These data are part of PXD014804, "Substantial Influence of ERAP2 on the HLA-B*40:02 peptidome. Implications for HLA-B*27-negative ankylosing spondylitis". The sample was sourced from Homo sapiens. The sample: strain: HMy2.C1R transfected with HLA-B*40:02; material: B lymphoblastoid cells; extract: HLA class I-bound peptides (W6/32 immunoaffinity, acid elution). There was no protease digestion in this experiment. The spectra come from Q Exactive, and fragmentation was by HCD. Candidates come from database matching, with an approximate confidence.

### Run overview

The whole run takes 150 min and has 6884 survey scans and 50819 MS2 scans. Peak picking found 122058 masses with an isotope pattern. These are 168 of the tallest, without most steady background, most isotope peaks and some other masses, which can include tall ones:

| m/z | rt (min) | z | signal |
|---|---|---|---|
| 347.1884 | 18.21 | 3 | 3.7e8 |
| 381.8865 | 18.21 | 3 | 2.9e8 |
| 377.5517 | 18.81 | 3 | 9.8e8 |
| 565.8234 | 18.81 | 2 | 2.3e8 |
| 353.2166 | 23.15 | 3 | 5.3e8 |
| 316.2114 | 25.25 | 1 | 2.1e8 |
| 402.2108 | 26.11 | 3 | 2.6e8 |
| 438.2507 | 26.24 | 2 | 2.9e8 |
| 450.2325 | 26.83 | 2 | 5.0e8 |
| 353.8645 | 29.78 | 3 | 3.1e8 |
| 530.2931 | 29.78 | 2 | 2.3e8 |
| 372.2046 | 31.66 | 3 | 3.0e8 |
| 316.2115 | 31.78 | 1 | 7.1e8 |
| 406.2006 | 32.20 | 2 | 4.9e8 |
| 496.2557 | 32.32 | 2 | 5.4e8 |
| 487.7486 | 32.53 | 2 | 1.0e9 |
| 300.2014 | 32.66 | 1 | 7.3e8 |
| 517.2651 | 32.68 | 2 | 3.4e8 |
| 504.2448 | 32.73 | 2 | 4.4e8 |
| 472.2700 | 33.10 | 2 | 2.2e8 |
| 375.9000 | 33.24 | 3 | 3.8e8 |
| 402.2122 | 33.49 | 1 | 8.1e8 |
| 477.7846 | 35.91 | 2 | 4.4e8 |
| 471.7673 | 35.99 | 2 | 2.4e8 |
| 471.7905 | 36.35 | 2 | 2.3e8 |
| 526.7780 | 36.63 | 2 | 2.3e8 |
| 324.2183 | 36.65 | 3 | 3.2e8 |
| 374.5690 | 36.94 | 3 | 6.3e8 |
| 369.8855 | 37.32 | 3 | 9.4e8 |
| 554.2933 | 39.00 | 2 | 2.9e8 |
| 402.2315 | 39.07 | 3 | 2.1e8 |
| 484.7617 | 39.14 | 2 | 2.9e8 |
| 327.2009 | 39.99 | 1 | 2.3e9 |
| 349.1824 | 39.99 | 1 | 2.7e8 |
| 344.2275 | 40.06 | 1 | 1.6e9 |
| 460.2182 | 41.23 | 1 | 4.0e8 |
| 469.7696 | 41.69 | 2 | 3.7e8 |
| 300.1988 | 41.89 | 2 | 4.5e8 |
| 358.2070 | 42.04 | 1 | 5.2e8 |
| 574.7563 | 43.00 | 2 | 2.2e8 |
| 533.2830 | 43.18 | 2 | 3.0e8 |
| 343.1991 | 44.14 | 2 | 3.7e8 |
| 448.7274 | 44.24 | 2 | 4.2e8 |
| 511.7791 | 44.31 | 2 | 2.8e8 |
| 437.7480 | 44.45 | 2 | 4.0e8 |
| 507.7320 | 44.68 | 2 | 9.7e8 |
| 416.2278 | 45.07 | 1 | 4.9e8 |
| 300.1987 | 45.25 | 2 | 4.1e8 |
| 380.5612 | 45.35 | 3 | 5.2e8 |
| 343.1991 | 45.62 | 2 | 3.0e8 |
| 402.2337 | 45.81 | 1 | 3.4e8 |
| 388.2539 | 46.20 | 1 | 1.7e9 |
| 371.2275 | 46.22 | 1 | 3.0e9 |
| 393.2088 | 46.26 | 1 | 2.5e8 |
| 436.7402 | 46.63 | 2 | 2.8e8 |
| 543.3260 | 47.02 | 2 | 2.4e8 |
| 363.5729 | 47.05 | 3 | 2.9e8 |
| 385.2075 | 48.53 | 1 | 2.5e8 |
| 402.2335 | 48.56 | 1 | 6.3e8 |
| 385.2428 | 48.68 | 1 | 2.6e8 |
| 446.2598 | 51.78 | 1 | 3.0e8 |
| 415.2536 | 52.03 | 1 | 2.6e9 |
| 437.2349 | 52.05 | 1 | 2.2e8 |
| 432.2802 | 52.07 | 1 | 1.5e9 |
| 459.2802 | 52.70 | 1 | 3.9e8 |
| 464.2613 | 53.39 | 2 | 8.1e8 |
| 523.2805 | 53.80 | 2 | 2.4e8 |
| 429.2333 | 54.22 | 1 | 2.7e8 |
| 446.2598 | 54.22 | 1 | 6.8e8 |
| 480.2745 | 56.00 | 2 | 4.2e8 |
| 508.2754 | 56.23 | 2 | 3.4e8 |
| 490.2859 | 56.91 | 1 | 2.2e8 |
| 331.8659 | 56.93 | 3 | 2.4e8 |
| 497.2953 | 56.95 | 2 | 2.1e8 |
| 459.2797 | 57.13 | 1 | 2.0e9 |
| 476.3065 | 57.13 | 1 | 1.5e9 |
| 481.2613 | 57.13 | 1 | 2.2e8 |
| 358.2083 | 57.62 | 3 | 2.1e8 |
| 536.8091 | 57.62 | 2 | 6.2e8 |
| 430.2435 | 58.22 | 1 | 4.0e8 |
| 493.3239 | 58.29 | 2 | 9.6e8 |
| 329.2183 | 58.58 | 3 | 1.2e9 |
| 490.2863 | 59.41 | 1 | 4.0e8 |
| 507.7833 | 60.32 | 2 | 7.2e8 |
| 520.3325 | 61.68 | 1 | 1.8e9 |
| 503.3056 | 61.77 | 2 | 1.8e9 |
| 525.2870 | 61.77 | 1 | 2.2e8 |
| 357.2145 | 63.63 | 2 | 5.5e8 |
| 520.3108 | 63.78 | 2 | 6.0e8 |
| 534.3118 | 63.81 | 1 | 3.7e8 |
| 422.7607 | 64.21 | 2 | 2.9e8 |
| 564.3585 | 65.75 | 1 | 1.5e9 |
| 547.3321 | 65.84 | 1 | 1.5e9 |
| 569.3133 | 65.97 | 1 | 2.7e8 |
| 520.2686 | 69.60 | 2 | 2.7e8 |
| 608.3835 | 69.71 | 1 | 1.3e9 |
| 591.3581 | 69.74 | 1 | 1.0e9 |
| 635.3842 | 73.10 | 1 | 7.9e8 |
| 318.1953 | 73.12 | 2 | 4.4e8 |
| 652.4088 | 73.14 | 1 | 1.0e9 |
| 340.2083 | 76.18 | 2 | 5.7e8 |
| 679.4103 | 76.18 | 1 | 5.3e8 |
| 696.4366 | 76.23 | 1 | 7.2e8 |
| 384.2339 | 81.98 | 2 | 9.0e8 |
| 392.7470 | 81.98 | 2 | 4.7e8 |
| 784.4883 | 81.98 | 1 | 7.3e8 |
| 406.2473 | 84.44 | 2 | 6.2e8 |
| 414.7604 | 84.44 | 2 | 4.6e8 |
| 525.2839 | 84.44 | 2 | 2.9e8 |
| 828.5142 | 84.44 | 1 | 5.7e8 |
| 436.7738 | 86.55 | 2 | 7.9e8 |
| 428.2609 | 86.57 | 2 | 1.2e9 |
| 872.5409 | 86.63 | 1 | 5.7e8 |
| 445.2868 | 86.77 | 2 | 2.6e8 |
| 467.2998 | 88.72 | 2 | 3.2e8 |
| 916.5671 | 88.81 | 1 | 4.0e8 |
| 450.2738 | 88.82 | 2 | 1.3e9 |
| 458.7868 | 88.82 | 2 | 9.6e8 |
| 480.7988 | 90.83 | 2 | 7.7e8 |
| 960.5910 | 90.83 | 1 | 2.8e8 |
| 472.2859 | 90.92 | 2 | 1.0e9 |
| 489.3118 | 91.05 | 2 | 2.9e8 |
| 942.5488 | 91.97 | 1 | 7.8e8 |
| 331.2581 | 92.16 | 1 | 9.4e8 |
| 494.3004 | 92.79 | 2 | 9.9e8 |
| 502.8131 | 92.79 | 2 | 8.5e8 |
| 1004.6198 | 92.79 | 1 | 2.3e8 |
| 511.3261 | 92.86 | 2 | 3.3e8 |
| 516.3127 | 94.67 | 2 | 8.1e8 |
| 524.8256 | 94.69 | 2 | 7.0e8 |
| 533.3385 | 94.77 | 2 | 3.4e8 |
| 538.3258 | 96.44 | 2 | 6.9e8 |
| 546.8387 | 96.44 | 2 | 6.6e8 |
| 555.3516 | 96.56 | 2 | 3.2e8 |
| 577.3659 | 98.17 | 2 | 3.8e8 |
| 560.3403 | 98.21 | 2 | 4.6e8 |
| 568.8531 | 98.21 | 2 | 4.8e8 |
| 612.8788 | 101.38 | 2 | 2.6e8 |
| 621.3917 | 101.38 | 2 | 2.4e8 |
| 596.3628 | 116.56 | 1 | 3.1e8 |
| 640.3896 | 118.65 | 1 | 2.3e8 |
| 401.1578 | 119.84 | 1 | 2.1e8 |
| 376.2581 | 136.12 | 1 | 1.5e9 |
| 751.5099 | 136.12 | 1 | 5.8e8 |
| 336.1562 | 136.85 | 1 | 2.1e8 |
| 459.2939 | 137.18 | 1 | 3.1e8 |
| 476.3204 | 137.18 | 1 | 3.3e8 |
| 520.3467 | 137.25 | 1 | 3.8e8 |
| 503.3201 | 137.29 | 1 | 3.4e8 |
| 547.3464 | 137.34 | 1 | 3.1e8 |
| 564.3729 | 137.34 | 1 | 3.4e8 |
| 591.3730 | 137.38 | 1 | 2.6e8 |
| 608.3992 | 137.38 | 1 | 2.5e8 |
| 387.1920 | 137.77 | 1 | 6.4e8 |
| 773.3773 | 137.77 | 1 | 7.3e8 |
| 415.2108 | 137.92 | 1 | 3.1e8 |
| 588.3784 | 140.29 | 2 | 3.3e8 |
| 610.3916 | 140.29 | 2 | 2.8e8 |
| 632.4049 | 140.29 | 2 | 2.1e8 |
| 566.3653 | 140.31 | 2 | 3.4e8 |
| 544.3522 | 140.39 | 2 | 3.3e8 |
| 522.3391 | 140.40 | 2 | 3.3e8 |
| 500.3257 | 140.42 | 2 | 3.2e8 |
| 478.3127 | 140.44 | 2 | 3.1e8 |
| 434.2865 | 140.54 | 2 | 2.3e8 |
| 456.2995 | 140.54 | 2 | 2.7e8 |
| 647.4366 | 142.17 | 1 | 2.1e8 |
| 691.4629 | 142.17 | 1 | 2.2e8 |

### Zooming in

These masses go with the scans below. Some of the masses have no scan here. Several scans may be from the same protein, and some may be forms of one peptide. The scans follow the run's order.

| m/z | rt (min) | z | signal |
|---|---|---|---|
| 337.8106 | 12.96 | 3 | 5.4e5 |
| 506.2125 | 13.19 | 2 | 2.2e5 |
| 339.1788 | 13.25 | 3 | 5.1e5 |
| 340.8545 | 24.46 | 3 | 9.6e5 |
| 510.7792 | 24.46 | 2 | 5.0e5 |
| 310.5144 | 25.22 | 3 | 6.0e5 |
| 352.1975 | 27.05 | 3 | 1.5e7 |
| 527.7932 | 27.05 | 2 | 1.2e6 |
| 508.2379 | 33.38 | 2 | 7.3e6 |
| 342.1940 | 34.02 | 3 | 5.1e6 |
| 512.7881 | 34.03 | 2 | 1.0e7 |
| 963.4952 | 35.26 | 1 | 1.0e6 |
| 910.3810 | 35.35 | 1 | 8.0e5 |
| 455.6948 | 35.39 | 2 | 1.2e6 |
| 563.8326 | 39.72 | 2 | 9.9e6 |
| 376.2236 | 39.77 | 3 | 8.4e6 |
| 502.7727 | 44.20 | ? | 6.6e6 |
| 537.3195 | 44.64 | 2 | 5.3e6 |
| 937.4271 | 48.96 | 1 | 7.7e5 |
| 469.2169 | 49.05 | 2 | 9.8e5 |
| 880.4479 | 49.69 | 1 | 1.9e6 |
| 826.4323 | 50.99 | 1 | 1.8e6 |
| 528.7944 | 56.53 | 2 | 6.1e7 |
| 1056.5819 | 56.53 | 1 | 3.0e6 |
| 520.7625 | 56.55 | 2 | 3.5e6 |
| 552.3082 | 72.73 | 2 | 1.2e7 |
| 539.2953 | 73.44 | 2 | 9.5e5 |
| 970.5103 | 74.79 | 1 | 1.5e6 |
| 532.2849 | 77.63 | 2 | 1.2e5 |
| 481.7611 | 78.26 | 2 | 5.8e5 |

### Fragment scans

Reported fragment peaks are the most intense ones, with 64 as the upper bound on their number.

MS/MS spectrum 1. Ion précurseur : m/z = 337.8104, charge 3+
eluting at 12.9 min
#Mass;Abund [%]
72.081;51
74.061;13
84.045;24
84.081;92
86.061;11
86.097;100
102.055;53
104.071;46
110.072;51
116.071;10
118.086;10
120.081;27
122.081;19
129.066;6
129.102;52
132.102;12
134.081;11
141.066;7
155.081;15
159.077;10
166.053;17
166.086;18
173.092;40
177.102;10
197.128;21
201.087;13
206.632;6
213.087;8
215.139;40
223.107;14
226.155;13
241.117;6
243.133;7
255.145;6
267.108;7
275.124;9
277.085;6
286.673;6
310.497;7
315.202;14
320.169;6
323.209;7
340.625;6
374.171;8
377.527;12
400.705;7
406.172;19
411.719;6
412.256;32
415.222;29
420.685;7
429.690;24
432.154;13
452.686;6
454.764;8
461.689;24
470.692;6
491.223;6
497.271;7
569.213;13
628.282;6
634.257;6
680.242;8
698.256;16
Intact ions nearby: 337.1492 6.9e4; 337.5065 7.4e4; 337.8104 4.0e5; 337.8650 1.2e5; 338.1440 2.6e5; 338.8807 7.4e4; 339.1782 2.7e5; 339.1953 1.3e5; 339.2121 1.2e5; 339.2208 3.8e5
Best match: AEIEHHEM(+15.99)
Reliability: secure, 99%
Runners-up: none in contention
Protein: Protein polybromo-1 (PBRM1, Q86U86)
Assigned peaks:
mz,ion
86.10,immonium L/I
102.06,immonium E
110.07,immonium H
173.09,a(2)
84.05,immonium E-H2O
461.69,y(7)-H2O^2
406.17,y(6)^2
166.05,y(1)
698.26,y(5)
432.15,y(3)
569.21,y(4)
201.09,b(2)
680.24,y(5)-H2O
374.17,y(6)-CH4SO^2
340.63,y(5)-H2O^2
277.09,y(2)-H2O
634.26,y(5)-CH4SO
470.69,y(7)^2

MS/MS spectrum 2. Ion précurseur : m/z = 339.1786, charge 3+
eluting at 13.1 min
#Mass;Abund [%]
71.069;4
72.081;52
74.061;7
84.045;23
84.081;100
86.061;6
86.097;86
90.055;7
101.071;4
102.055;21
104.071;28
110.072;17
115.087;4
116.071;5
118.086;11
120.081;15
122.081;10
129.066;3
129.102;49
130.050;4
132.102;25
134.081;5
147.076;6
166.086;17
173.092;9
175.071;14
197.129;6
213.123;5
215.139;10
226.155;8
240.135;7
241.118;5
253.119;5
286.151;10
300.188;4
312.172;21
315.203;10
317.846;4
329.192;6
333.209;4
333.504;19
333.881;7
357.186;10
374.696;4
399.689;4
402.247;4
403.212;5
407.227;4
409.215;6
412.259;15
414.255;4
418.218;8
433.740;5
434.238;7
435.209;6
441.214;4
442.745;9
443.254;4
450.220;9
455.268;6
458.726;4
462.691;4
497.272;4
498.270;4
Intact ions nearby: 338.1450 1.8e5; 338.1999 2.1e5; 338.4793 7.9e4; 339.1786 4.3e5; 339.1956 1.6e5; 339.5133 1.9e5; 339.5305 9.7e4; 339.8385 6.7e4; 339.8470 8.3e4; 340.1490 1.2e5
Best match: none found

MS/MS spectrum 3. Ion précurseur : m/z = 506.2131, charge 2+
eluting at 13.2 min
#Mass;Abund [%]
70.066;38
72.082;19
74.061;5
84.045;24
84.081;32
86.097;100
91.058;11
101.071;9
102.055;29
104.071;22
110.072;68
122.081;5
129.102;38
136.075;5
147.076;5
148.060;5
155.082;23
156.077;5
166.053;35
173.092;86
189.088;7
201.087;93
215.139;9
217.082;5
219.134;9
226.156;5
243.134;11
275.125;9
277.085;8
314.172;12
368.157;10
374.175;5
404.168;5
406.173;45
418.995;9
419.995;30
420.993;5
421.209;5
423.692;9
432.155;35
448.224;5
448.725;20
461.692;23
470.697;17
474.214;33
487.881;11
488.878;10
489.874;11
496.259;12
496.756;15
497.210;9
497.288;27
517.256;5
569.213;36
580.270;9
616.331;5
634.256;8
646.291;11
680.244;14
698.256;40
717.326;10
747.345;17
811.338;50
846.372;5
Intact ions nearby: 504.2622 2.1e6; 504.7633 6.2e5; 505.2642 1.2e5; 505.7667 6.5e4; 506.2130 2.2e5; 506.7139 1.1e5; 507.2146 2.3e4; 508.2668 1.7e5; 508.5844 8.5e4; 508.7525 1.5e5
The same neutral mass as scan 1, at another charge and at about the same time. Recurring here: scan 1's b(2), y(1), y(3), y(4), y(5), y(6)^2 and y(7)^2.
Best match: AEIEHHEM(+15.99)
Reliability: secure, 99%
Runners-up: none in contention
Protein: Protein polybromo-1 (PBRM1, Q86U86)
Assigned peaks:
mz,ion
86.10,immonium L/I
201.09,b(2)
173.09,a(2)
110.07,immonium H
811.34,y(6)
406.17,y(6)^2
698.26,y(5)
569.21,y(4)
432.16,y(3)
166.05,y(1)
474.21,prec-CH4SO^2
102.06,immonium E
84.05,immonium E-H2O
461.69,y(7)-H2O^2
747.35,y(6)-CH4SO
470.70,y(7)^2
680.24,y(5)-H2O
314.17,b(3)
243.13,int(EI)
368.16,y(3)-CH4SO
717.33,b(6)
497.21,prec-H2O^2
215.14,int(EI-CO)
275.13,int(HH)
423.69,b(7)^2
580.27,b(5)
277.09,y(2)-H2O
634.26,y(5)-CH4SO
404.17,int(EHH)
374.18,y(6)-CH4SO^2
846.37,b(7)

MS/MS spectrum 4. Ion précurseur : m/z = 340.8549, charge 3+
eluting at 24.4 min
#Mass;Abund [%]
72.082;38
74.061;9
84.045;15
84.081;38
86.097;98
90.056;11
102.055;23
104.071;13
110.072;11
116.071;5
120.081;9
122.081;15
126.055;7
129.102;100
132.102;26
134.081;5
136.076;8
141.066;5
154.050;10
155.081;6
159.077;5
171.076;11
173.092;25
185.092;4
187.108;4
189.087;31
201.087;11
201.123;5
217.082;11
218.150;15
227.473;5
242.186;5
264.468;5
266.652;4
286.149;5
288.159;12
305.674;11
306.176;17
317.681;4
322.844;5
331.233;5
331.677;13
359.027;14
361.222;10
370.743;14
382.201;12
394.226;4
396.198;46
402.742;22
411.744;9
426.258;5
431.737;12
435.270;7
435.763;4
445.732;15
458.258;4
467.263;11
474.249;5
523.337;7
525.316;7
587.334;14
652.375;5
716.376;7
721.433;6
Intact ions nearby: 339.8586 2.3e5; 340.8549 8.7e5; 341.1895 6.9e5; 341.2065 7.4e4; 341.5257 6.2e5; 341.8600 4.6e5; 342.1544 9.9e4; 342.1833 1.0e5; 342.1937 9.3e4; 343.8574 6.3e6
Best match: SEM(+15.99)RAVIKA
Reliability: secure, 99%
Runners-up: none in contention
Protein: Protein polybromo-1 (PBRM1, Q86U86)
Assigned peaks:
mz,ion
86.10,immonium L/I
84.08,immonium K-NH3
72.08,immonium V
189.09,a(2)
102.06,immonium E
402.74,y(7)^2
84.05,immonium E-H2O
218.15,y(2)
370.74,y(7)-CH4SO^2
90.06,y(1)
217.08,b(2)
467.26,y(8)^2
201.12,y(2)-NH3
474.25,int(M(+15.99)RAV)
331.23,y(3)
394.23,y(7)-NH3^2
458.26,y(8)-H2O^2

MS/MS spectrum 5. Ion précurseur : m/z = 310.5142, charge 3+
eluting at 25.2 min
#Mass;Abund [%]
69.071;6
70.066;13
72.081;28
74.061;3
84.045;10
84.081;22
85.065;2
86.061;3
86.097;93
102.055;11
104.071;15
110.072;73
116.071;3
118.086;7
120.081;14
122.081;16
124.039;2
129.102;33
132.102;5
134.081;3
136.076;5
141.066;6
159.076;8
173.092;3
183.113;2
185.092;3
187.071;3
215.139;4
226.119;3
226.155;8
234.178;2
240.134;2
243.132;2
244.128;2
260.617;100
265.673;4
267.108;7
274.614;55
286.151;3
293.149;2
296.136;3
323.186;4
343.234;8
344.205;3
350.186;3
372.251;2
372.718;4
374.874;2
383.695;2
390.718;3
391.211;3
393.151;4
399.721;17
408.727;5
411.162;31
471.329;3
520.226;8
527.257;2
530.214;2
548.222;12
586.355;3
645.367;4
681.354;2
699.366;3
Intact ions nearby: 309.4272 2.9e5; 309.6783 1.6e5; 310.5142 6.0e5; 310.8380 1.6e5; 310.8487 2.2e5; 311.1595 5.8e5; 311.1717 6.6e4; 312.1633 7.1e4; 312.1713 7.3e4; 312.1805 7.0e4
Best match: IETDKPKV
Reliability: secure, 98%
Runners-up: none in contention
Protein: Coatomer subunit delta (ARCN1, P48444)
Assigned peaks:
mz,ion
86.10,immonium L/I
72.08,immonium V
84.08,immonium K-NH3
399.72,y(7)-H2O^2
70.07,immonium P
102.06,immonium E
84.05,immonium E-H2O
343.23,y(3)
118.09,y(1)
408.73,y(7)^2
215.14,a(2)
74.06,immonium T
344.21,y(6)^2
586.36,y(5)
471.33,y(4)
243.13,b(2)

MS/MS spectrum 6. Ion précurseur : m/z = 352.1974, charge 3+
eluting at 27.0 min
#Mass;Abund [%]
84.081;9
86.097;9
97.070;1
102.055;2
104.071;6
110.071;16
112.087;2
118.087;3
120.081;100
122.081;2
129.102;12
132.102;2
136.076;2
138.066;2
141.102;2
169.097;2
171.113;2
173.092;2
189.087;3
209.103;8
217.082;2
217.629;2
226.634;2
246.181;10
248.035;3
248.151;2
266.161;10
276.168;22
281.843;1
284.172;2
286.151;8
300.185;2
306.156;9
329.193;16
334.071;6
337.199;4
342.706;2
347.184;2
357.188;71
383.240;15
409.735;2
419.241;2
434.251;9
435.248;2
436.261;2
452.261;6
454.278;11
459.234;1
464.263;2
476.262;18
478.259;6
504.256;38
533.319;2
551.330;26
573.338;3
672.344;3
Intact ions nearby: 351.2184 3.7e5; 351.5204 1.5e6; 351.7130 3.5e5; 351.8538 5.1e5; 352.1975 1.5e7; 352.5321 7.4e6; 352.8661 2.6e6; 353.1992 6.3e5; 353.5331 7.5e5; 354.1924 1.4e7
Best match: REAFPAHKV
Reliability: secure, 99%
Runners-up: none in contention
Protein: Kelch-like protein 26 (KLHL26, Q53HC5)
Assigned peaks:
mz,ion
120.08,immonium F
357.19,b(3)
504.26,b(4)
551.33,y(5)
276.17,y(5)^2
476.26,a(4)
329.19,a(3)
110.07,immonium H
383.24,y(3)
454.28,y(4)
266.16,int(HK)
246.18,y(2)
306.16,int(PAH)
84.08,immonium K-NH3
434.25,int(PAHK)
286.15,b(2)
209.10,int(AH)
337.20,int(AHK)
118.09,y(1)
672.34,b(6)
102.06,immonium E
141.10,int(PA-CO)
169.10,int(PA)
112.09,immonium R-NH3

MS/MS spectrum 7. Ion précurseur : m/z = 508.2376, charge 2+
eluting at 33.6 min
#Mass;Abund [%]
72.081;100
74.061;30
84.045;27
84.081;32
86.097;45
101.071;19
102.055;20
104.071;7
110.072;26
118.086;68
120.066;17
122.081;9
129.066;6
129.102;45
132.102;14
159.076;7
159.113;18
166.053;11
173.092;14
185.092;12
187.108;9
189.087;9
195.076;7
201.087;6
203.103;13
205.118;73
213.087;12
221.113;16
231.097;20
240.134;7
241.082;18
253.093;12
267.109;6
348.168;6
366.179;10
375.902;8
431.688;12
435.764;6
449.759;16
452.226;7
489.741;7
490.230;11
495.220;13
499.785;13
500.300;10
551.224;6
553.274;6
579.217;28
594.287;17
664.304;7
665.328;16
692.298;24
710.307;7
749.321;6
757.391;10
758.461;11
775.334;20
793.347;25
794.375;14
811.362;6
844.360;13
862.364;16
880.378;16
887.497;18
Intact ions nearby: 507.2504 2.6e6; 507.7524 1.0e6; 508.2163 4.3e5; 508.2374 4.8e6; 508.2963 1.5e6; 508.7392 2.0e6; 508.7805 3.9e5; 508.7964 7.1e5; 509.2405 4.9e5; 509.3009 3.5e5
Best match: EENSHLTSV
Reliability: secure, 99%
Runners-up: none in contention
Protein: Protein C-ets-2 (ETS2, P15036)
Assigned peaks:
mz,ion
72.08,immonium V
205.12,y(2)
118.09,y(1)
86.10,immonium L/I
74.06,immonium T
579.22,b(5)-H2O
84.05,immonium E-H2O
110.07,immonium H
793.35,b(7)-H2O
692.30,b(6)-H2O
231.10,a(2)
102.06,a(1)
241.08,b(2)-H2O
880.38,b(8)-H2O
757.39,y(7)
189.09,int(TS)
187.11,y(2)-H2O
452.23,int(NSHL)
710.31,b(6)
811.36,b(7)

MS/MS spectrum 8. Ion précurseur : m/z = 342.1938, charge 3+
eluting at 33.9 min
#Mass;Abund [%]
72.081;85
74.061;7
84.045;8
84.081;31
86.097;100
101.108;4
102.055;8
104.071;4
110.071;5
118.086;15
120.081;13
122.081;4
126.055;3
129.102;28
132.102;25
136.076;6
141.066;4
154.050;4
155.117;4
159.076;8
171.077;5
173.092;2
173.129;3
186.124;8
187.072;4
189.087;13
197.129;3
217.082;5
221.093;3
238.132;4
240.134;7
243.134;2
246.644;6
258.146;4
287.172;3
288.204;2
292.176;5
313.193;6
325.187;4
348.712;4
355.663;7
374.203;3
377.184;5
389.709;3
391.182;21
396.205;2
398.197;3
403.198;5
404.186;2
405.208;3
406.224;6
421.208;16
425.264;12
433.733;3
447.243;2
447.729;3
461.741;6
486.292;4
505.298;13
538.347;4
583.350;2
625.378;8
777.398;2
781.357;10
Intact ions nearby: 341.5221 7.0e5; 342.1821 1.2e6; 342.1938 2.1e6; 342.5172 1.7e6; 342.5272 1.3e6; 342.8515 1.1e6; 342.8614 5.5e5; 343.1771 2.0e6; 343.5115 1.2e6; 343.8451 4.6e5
Best match: KEYVGKTSL
Reliability: secure, 99%
Runners-up: none in contention
Protein: Ras-related protein Rab-24 (RAB24, Q969Q5)
Assigned peaks:
mz,ion
86.10,immonium L/I
72.08,immonium V
84.08,immonium K-NH3
132.10,y(1)
421.21,b(3)
189.09,int(TS)
505.30,y(5)
186.12,int(GK)
84.05,immonium E-H2O
102.06,immonium E
74.06,immonium T
240.13,b(2)-H2O
136.08,immonium Y
403.20,b(3)-H2O
171.08,int(TS-H2O)
101.11,a(1)
258.15,b(2)
287.17,int(GKT)
374.20,int(GKTS)
404.19,b(3)-NH3
447.24,b(8)^2

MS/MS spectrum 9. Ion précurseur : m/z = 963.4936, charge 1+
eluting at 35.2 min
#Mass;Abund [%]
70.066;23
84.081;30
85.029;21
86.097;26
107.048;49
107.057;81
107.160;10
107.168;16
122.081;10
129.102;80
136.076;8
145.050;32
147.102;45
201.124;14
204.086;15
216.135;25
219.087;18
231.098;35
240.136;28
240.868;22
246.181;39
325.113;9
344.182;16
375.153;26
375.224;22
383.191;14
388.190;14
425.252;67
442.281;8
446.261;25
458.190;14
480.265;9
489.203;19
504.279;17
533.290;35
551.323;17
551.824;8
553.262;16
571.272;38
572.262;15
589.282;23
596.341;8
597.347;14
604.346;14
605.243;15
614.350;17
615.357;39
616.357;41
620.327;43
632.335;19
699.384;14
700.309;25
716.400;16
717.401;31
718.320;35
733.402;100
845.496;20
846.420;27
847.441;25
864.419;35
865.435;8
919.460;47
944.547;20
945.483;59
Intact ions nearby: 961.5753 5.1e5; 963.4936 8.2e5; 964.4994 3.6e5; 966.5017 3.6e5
Best match: TEISSAEKV
Reliability: probable, 90%
Runners-up: none in contention
Protein: Microtubule-associated protein 4 (MAP4, P27816)
Assigned peaks:
mz,ion
733.40,y(7)
945.48,prec-H2O
620.33,y(6)
246.18,y(2)
571.27,b(6)-H2O
533.29,y(5)
231.10,b(2)
718.32,b(7)
84.08,immonium K-NH3
846.42,b(8)
375.15,int(SSAE)
86.10,immonium L/I
700.31,b(7)-H2O
446.26,y(4)
589.28,b(6)
375.22,y(3)
344.18,b(3)

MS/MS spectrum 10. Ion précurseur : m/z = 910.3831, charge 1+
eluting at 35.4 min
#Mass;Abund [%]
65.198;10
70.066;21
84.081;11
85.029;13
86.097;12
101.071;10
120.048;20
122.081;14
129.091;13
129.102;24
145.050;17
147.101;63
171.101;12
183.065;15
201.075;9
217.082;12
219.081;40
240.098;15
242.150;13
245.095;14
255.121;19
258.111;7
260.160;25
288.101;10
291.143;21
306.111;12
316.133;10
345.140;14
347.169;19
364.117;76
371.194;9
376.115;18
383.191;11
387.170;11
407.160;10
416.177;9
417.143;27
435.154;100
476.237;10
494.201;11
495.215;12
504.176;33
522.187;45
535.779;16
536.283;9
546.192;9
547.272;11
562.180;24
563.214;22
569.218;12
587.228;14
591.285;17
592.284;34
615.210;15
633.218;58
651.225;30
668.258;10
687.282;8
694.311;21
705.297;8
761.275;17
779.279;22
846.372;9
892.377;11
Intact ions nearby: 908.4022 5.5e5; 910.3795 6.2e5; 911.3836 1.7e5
Best match: SEM(+15.99)ASEQL
Reliability: secure, 99%
Runners-up: none in contention
Protein: mRNA export factor GLE1 (GLE1, Q53GS7)
Assigned peaks:
mz,ion
435.15,b(4)
364.12,b(3)
633.22,b(6)-H2O
522.19,b(5)
219.08,int(M(+15.99)A)
504.18,b(5)-H2O
651.23,b(6)
417.14,b(4)-H2O
260.16,y(2)
694.31,y(6)
761.28,b(7)-H2O
345.14,int(SEQ)
587.23,b(6)-CH4SO
242.15,y(2)-H2O
217.08,b(2)
306.11,int(M(+15.99)AS)
86.10,immonium L/I
547.27,y(5)
892.38,prec-H2O
288.10,int(M(+15.99)AS-H2O)
407.16,a(4)
476.24,y(4)
101.07,immonium Q
371.19,y(3)-H2O
416.18,int(ASEQ)

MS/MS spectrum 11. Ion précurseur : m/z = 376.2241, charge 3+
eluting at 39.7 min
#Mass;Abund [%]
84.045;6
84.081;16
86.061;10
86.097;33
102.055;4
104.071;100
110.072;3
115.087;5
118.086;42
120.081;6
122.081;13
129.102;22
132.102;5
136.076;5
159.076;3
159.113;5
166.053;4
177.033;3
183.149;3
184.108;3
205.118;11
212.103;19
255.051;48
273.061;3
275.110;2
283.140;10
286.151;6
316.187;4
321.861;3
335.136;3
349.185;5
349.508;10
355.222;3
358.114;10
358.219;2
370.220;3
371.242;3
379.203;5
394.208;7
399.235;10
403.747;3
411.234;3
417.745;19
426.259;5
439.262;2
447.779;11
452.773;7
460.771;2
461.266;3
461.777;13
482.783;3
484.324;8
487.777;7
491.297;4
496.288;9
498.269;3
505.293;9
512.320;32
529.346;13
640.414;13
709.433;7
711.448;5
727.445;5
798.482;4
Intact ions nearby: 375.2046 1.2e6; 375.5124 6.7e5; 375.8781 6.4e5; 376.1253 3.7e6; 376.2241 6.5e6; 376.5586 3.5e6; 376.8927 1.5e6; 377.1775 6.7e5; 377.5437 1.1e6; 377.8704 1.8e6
Best match: RELLKPNASV
Reliability: secure, 99%
Runners-up: none in contention
Protein: 26S proteasome regulatory subunit 6B (PSMC4, P43686)
Assigned peaks:
mz,ion
118.09,y(1)
86.10,immonium L/I
512.32,b(4)
417.75,b(7)-NH3^2
84.08,immonium K-NH3
461.78,b(8)^2
640.41,b(5)
205.12,y(2)
283.14,int(PNA)
399.24,b(3)
496.29,b(9)-H2O^2
505.29,b(9)^2
484.32,a(4)
452.77,b(8)-H2O^2
286.15,b(2)
84.05,immonium E-H2O
426.26,b(7)^2
102.06,immonium E
411.23,int(KPNA)
370.22,prec-H2O^3
371.24,a(3)

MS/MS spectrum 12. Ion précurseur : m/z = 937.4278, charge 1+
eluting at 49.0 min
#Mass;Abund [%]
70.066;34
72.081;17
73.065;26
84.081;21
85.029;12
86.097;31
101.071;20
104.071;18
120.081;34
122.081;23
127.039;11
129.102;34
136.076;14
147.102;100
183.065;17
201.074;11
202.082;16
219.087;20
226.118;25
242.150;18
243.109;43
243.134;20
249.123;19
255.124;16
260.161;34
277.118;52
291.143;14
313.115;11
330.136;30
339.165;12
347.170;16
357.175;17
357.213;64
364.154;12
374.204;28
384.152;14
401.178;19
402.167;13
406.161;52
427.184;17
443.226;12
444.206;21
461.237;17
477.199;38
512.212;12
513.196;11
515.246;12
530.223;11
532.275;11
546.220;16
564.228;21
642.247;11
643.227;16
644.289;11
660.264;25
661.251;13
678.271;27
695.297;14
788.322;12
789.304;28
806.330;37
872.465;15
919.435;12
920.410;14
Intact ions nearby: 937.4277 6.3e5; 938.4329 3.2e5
Best match: FEEASNQL
Reliability: secure, 99%
Runners-up: none in contention
Protein: X-ray repair cross-complementing protein 5 (XRCC5, P13010)
Assigned peaks:
mz,ion
406.16,b(3)
277.12,b(2)
477.20,b(4)
806.33,b(7)
260.16,y(2)
120.08,immonium F
86.10,immonium L/I
374.20,y(3)
789.30,b(7)-NH3
678.27,b(6)
660.26,b(6)-H2O
564.23,b(5)
444.21,y(4)-NH3
101.07,immonium Q
249.12,a(2)
401.18,int(ASNQ)
242.15,y(2)-H2O
461.24,y(4)
546.22,b(5)-H2O
920.41,prec-NH3
661.25,b(6)-NH3
443.23,y(4)-H2O
515.25,y(5)-NH3
788.32,b(7)-H2O
644.29,y(6)-NH3
532.28,y(5)

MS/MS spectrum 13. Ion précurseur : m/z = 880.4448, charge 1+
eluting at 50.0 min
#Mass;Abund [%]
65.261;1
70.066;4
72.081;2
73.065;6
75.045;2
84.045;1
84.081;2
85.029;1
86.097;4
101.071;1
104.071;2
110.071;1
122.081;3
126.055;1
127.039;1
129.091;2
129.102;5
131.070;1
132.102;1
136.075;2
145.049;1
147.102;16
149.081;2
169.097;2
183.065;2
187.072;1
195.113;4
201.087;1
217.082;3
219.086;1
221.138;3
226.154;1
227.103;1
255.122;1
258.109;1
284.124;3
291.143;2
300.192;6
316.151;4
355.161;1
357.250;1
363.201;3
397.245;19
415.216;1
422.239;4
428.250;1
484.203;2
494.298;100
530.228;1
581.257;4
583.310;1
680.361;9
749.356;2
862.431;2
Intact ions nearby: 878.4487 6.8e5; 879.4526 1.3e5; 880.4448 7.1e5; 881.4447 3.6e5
Best match: AEGEPPPAL
Reliability: secure, 99%
Runners-up: none in contention
Protein: Sialic acid-binding Ig-like lectin 15 (SIGLEC15, Q6ZMC9)
Assigned peaks:
mz,ion
494.30,y(5)
397.25,y(4)
680.36,y(7)
300.19,y(3)
86.10,immonium L/I
70.07,immonium P
195.11,int(PP)
581.26,b(6)
284.12,int(GEP)
363.20,int(PPPA)
484.20,b(5)
169.10,int(PA)
862.43,prec-H2O
201.09,b(2)
132.10,y(1)
187.07,int(EG)
84.05,immonium E-H2O
258.11,b(3)
227.10,int(EP)

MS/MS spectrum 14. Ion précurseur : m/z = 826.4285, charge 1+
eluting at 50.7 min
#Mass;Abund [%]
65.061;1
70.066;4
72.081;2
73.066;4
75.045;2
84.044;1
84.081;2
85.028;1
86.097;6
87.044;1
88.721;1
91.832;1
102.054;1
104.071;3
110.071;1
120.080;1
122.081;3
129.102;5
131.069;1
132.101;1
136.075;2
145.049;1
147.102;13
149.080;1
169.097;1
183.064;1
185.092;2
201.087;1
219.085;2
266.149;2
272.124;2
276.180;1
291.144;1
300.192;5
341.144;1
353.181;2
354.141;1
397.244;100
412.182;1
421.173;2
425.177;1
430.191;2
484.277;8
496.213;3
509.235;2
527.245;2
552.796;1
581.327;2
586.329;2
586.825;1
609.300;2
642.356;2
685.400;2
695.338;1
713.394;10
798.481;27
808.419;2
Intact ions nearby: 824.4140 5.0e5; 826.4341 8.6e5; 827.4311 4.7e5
Best match: AEAASPPAL
Reliability: secure, 99%
Runners-up: none in contention
Protein: E3 ubiquitin-protein ligase RNFT2 (RNFT2, Q96EX2)
Assigned peaks:
mz,ion
397.24,y(4)
484.28,y(5)
86.10,immonium L/I
300.19,y(3)
70.07,immonium P
430.19,b(5)
266.15,int(PPA)
527.25,b(6)
185.09,int(SP)
272.12,b(3)
808.42,prec-H2O
509.24,b(6)-H2O
353.18,int(ASPP)
412.18,b(5)-H2O
201.09,b(2)
695.34,b(8)
102.05,immonium E
84.04,immonium E-H2O
132.10,y(1)
169.10,int(PA)

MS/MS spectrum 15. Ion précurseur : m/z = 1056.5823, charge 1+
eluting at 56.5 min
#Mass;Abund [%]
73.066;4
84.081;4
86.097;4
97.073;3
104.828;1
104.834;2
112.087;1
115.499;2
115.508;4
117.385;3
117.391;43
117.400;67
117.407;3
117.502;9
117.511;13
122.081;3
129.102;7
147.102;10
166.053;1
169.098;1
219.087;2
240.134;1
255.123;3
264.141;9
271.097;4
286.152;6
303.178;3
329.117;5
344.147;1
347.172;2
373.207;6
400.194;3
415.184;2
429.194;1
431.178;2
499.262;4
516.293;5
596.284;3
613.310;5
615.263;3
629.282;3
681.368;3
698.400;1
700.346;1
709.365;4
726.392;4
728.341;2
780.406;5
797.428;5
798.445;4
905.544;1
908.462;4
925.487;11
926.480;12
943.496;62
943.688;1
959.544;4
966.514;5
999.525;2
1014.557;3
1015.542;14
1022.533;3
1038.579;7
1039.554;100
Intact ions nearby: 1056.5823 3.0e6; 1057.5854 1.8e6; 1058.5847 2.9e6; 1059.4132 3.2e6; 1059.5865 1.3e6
Best match: RENVNLAQI
Reliability: secure, 99%
Runners-up: none in contention
Protein: Coatomer subunit delta (ARCN1, P48444)
Assigned peaks:
mz,ion
1039.55,prec-NH3
925.49,b(8)
1038.58,prec-H2O
286.15,b(2)
780.41,b(7)-NH3
797.43,b(7)
613.31,b(5)
86.10,immonium L/I
709.37,b(6)-NH3
726.39,b(6)
499.26,b(4)
908.46,b(8)-NH3
400.19,b(3)
596.28,b(5)-NH3
112.09,immonium R-NH3
698.40,a(6)

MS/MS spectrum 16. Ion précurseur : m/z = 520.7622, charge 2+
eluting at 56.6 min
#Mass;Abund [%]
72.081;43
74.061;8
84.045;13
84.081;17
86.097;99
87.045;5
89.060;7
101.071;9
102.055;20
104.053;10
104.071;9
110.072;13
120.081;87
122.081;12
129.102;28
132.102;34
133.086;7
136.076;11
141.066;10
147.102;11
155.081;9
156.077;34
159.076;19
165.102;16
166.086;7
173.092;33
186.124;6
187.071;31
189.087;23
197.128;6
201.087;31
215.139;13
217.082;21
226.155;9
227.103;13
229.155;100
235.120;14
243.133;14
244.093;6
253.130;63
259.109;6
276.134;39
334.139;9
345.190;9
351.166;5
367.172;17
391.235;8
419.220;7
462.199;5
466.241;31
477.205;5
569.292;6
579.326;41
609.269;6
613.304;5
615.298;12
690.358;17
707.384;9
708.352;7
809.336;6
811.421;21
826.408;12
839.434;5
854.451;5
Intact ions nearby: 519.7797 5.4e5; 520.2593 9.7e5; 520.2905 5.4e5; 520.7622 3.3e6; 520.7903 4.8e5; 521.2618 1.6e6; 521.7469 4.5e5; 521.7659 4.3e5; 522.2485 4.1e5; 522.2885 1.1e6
Best match: GEFQIVNPH
Reliability: secure, 99%
Runners-up: none in contention
Protein: Ribonucleoside-diphosphate reductase large subunit (RRM1, P23921)
Assigned peaks:
mz,ion
86.10,immonium L/I
120.08,immonium F
253.13,y(2)
72.08,immonium V
579.33,y(5)
276.13,int(FQ)
156.08,y(1)
466.24,y(4)
187.07,b(2)
102.06,immonium E
159.08,a(2)
690.36,y(6)-NH3
367.17,y(3)
235.12,y(2)-H2O
110.07,immonium H
84.05,immonium E-H2O
334.14,b(3)
101.07,immonium Q
707.38,y(6)
419.22,y(7)-NH3^2
462.20,b(4)
854.45,y(7)

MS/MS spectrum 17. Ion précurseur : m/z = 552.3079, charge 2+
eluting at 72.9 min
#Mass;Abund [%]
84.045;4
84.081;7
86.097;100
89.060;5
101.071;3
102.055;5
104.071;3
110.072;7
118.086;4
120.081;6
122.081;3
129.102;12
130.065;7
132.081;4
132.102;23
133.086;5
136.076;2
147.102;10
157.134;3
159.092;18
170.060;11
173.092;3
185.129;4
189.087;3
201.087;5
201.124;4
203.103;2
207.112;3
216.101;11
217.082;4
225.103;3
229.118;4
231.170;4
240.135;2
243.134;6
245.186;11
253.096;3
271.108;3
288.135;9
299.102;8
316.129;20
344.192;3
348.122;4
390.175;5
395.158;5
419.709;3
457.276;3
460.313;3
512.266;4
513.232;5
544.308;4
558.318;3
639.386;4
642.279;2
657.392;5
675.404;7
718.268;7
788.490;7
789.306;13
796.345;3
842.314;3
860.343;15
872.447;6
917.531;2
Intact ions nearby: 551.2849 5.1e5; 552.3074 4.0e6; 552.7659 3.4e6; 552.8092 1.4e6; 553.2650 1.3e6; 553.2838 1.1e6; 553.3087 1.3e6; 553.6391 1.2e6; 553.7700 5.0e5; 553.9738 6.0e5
Best match: WEISQKTVL
Reliability: secure, 99%
Runners-up: none in contention
Protein: Ribonucleoside-diphosphate reductase large subunit (RRM1, P23921)
Assigned peaks:
mz,ion
86.10,immonium L/I
132.10,y(1)
316.13,b(2)
159.09,immonium W
288.14,a(2)
84.08,immonium K-NH3
788.49,y(7)
675.40,y(6)
243.13,int(EI)
657.39,y(6)-H2O
102.06,immonium E
231.17,y(2)
84.05,immonium E-H2O
201.12,int(IS)
101.07,immonium Q
460.31,y(4)
457.28,int(ISQK)
344.19,int(SQK)
917.53,y(8)

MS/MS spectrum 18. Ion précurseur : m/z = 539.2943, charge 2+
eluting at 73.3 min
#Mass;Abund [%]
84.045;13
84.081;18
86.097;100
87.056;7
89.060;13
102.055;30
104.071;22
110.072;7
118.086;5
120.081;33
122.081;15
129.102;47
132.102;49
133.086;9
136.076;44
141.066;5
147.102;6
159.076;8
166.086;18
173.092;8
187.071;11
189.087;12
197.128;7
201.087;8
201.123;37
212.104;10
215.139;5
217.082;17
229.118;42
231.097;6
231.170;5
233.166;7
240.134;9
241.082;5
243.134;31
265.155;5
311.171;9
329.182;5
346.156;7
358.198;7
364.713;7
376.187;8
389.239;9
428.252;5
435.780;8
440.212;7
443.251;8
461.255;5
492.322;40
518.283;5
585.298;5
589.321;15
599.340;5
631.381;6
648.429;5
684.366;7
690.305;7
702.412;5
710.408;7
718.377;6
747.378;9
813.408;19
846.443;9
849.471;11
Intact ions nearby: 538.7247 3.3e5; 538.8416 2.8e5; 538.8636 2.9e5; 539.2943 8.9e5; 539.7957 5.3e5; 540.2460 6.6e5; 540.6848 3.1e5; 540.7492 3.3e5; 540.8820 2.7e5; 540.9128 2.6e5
Best match: VEFLAEKEL
Reliability: secure, 99%
Runners-up: none in contention
Protein: DNA replication complex GINS protein PSF2 (GINS2, Q9Y248)
Assigned peaks:
mz,ion
86.10,immonium L/I
132.10,y(1)
229.12,b(2)
201.12,a(2)
120.08,immonium F
243.13,y(2)-H2O
102.06,immonium E
84.08,immonium K-NH3
589.32,y(5)
84.05,immonium E-H2O
849.47,y(7)
311.17,int(AEK-H2O)
389.24,y(3)
376.19,b(3)
702.41,y(6)
329.18,int(AEK)
518.28,y(4)

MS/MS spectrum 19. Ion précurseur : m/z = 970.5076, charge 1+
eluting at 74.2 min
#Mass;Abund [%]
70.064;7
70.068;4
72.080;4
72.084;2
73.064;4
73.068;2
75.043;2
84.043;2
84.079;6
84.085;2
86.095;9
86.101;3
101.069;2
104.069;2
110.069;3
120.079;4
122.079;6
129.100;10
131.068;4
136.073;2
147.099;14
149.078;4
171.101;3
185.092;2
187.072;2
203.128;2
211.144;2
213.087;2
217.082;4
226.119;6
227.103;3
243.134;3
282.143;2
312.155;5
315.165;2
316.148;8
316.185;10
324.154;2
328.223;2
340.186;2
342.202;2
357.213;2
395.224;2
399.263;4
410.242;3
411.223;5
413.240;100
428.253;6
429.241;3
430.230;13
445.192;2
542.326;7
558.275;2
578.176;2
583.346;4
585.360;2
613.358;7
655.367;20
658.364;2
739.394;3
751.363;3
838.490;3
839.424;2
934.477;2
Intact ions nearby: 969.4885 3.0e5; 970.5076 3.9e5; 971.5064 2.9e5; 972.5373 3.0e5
Best match: SEVIEPPSL
Reliability: secure, 99%
Runners-up: none in contention
Protein: Protein polybromo-1 (PBRM1, Q86U86)
Assigned peaks:
mz,ion
413.24,y(4)
655.37,y(6)
316.19,y(3)
86.10,immonium L/I
316.15,b(3)
70.06,immonium P
411.22,b(4)-H2O
217.08,b(2)
72.08,immonium V
243.13,int(IE)
429.24,b(4)
227.10,int(EP)
324.15,int(EPP)
839.42,b(8)
84.04,immonium E-H2O
340.19,int(IEP)
185.09,int(PS)
395.22,y(4)-H2O
342.20,int(EVI)
558.28,b(5)
282.14,int(PPS)

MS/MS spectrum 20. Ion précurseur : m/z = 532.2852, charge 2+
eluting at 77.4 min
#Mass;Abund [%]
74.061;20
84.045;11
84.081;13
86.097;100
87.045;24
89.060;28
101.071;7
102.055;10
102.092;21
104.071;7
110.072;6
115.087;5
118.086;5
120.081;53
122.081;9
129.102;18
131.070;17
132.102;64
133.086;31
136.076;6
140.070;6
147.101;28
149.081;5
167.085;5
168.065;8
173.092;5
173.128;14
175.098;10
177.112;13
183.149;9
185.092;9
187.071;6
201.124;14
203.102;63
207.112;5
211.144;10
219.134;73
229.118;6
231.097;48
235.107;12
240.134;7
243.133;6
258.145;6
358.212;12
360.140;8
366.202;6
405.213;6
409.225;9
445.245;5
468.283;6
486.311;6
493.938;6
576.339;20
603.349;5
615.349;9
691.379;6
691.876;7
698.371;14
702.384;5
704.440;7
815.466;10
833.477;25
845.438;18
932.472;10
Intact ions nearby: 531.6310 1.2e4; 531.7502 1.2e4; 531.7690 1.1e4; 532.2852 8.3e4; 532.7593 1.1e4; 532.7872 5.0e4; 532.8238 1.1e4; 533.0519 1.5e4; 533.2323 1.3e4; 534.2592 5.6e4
Best match: TEEKPIFSL
Reliability: secure, 99%
Runners-up: none in contention
Protein: ATP synthase F(1) complex subunit gamma, mitochondrial (ATP5F1C, P36542)
Assigned peaks:
mz,ion
86.10,immonium L/I
219.13,y(2)
132.10,y(1)
203.10,a(2)
120.08,immonium F
231.10,b(2)
833.48,y(7)
576.34,y(5)
74.06,a(1)
845.44,b(7)
201.12,y(2)-H2O
698.37,b(6)
84.08,immonium K-NH3
235.11,int(FS)
358.21,int(PIF)
84.05,immonium E-H2O
102.06,immonium E
932.47,b(8)
815.47,y(7)-H2O
211.14,int(PI)
183.15,int(PI-CO)
360.14,b(3)
704.44,y(6)
240.13,int(EK-H2O)
486.31,int(KPIF)
258.15,int(EK)
366.20,y(3)
468.28,int(EKPI)
445.25,int(PIFS)
207.11,int(FS-CO)

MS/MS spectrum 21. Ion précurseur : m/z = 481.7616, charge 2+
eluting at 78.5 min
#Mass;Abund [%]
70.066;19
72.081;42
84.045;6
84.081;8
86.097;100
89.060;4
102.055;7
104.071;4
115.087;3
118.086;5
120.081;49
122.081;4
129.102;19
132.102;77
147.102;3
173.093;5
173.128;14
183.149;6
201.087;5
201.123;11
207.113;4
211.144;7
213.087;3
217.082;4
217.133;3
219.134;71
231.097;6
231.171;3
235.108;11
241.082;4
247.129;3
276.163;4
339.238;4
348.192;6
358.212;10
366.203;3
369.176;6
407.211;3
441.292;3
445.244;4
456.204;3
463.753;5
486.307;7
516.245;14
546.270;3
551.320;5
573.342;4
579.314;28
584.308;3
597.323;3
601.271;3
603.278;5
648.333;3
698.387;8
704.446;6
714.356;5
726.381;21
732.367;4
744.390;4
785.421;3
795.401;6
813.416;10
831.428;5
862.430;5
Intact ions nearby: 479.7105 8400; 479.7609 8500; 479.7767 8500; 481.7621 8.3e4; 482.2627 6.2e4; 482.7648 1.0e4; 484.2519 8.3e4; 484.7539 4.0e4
Relative to scan 20, the neutral mass is about 101.05 Da lighter. Shared peaks include that scan's y(1), y(2), y(3) and y(6). Moved by the same mass: scan 20's b(6) to 597.32 (b(5) here), b(7) to 744.39 (b(6) here), b(8) to 831.43 (b(7) here).
Best match: EEKPIFSL
Reliability: secure, 98%
Runners-up: none in contention
Protein: ATP synthase F(1) complex subunit gamma, mitochondrial (ATP5F1C, P36542)
Assigned peaks:
mz,ion
86.10,immonium L/I
132.10,y(1)
219.13,y(2)
120.08,immonium F
579.31,b(5)-H2O
726.38,b(6)-H2O
70.07,immonium P
201.12,y(2)-H2O
235.11,int(FS)
813.42,b(7)-H2O
358.21,int(PIF)
84.08,immonium K-NH3
102.06,a(1)
211.14,int(PI)
486.31,int(KPIF)
183.15,int(PI-CO)
231.10,a(2)
84.05,immonium E-H2O
348.19,y(3)-H2O
704.45,y(6)
369.18,b(3)-H2O
831.43,b(7)
744.39,b(6)
207.11,int(FS-CO)
241.08,b(2)-H2O
445.24,int(PIFS)
339.24,int(KPI)
407.21,b(7)-H2O^2
366.20,y(3)
597.32,b(5)

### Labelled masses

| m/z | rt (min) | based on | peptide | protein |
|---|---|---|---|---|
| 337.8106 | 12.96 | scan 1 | AEIEHHEM(+15.99) | PBRM1 |
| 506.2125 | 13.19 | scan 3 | AEIEHHEM(+15.99) | PBRM1 |
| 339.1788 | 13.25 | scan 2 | not assigned | - |
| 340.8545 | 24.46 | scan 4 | SEM(+15.99)RAVIKA | PBRM1 |
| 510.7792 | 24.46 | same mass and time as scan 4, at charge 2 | SEM(+15.99)RAVIKA | PBRM1 |
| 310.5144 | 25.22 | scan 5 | IETDKPKV | ARCN1 |
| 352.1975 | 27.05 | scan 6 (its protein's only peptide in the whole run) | REAFPAHKV | KLHL26 (rests on one peptide) |
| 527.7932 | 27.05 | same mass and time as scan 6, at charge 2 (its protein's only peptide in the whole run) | REAFPAHKV | KLHL26 (rests on one peptide) |
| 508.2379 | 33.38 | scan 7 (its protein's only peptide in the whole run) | EENSHLTSV | ETS2 (rests on one peptide) |
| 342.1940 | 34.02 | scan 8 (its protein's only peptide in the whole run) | KEYVGKTSL | RAB24 (rests on one peptide) |
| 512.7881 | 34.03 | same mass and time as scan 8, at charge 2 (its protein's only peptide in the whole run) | KEYVGKTSL | RAB24 (rests on one peptide) |
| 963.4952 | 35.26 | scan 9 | TEISSAEKV | MAP4 |
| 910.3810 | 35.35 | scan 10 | SEM(+15.99)ASEQL | GLE1 |
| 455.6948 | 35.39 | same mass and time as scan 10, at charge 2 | SEM(+15.99)ASEQL | GLE1 |
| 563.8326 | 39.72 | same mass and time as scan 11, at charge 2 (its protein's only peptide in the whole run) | RELLKPNASV | PSMC4 (rests on one peptide) |
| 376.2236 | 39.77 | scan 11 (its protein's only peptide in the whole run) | RELLKPNASV | PSMC4 (rests on one peptide) |
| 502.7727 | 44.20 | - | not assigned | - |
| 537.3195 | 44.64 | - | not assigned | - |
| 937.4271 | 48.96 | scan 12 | FEEASNQL | XRCC5 |
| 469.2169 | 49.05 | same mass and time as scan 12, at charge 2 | FEEASNQL | XRCC5 |
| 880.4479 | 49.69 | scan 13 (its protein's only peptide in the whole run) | AEGEPPPAL | SIGLEC15 (rests on one peptide) |
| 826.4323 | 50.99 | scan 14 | AEAASPPAL | RNFT2 |
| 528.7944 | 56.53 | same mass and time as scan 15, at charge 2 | RENVNLAQI | ARCN1 |
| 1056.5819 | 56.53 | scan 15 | RENVNLAQI | ARCN1 |
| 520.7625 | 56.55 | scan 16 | GEFQIVNPH | RRM1 |
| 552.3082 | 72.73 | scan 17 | WEISQKTVL | RRM1 |
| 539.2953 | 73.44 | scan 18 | VEFLAEKEL | GINS2 |
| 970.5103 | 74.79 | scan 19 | SEVIEPPSL | PBRM1 |
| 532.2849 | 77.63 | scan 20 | TEEKPIFSL | ATP5F1C |
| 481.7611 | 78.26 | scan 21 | EEKPIFSL | ATP5F1C |

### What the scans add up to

- Scans 1, 3, 4 and 19: 3 peptides of Protein polybromo-1 (PBRM1, Q86U86). These scans cover residues 285-292, 1334-1342 and 1391-1399 of its 1689 residues.
- Scans 5 and 15: 2 peptides of Coatomer subunit delta (ARCN1, P48444). These scans cover residues 122-130 and 205-212 of its 511 residues.
- Scans 16 and 17: 2 peptides of Ribonucleoside-diphosphate reductase large subunit (RRM1, P23921). These scans cover residues 632-640 and 684-692 of its 792 residues.
- Scans 20 and 21: 2 peptides of ATP synthase F(1) complex subunit gamma, mitochondrial (ATP5F1C, P36542). These scans cover residues 198-206 of its 298 residues.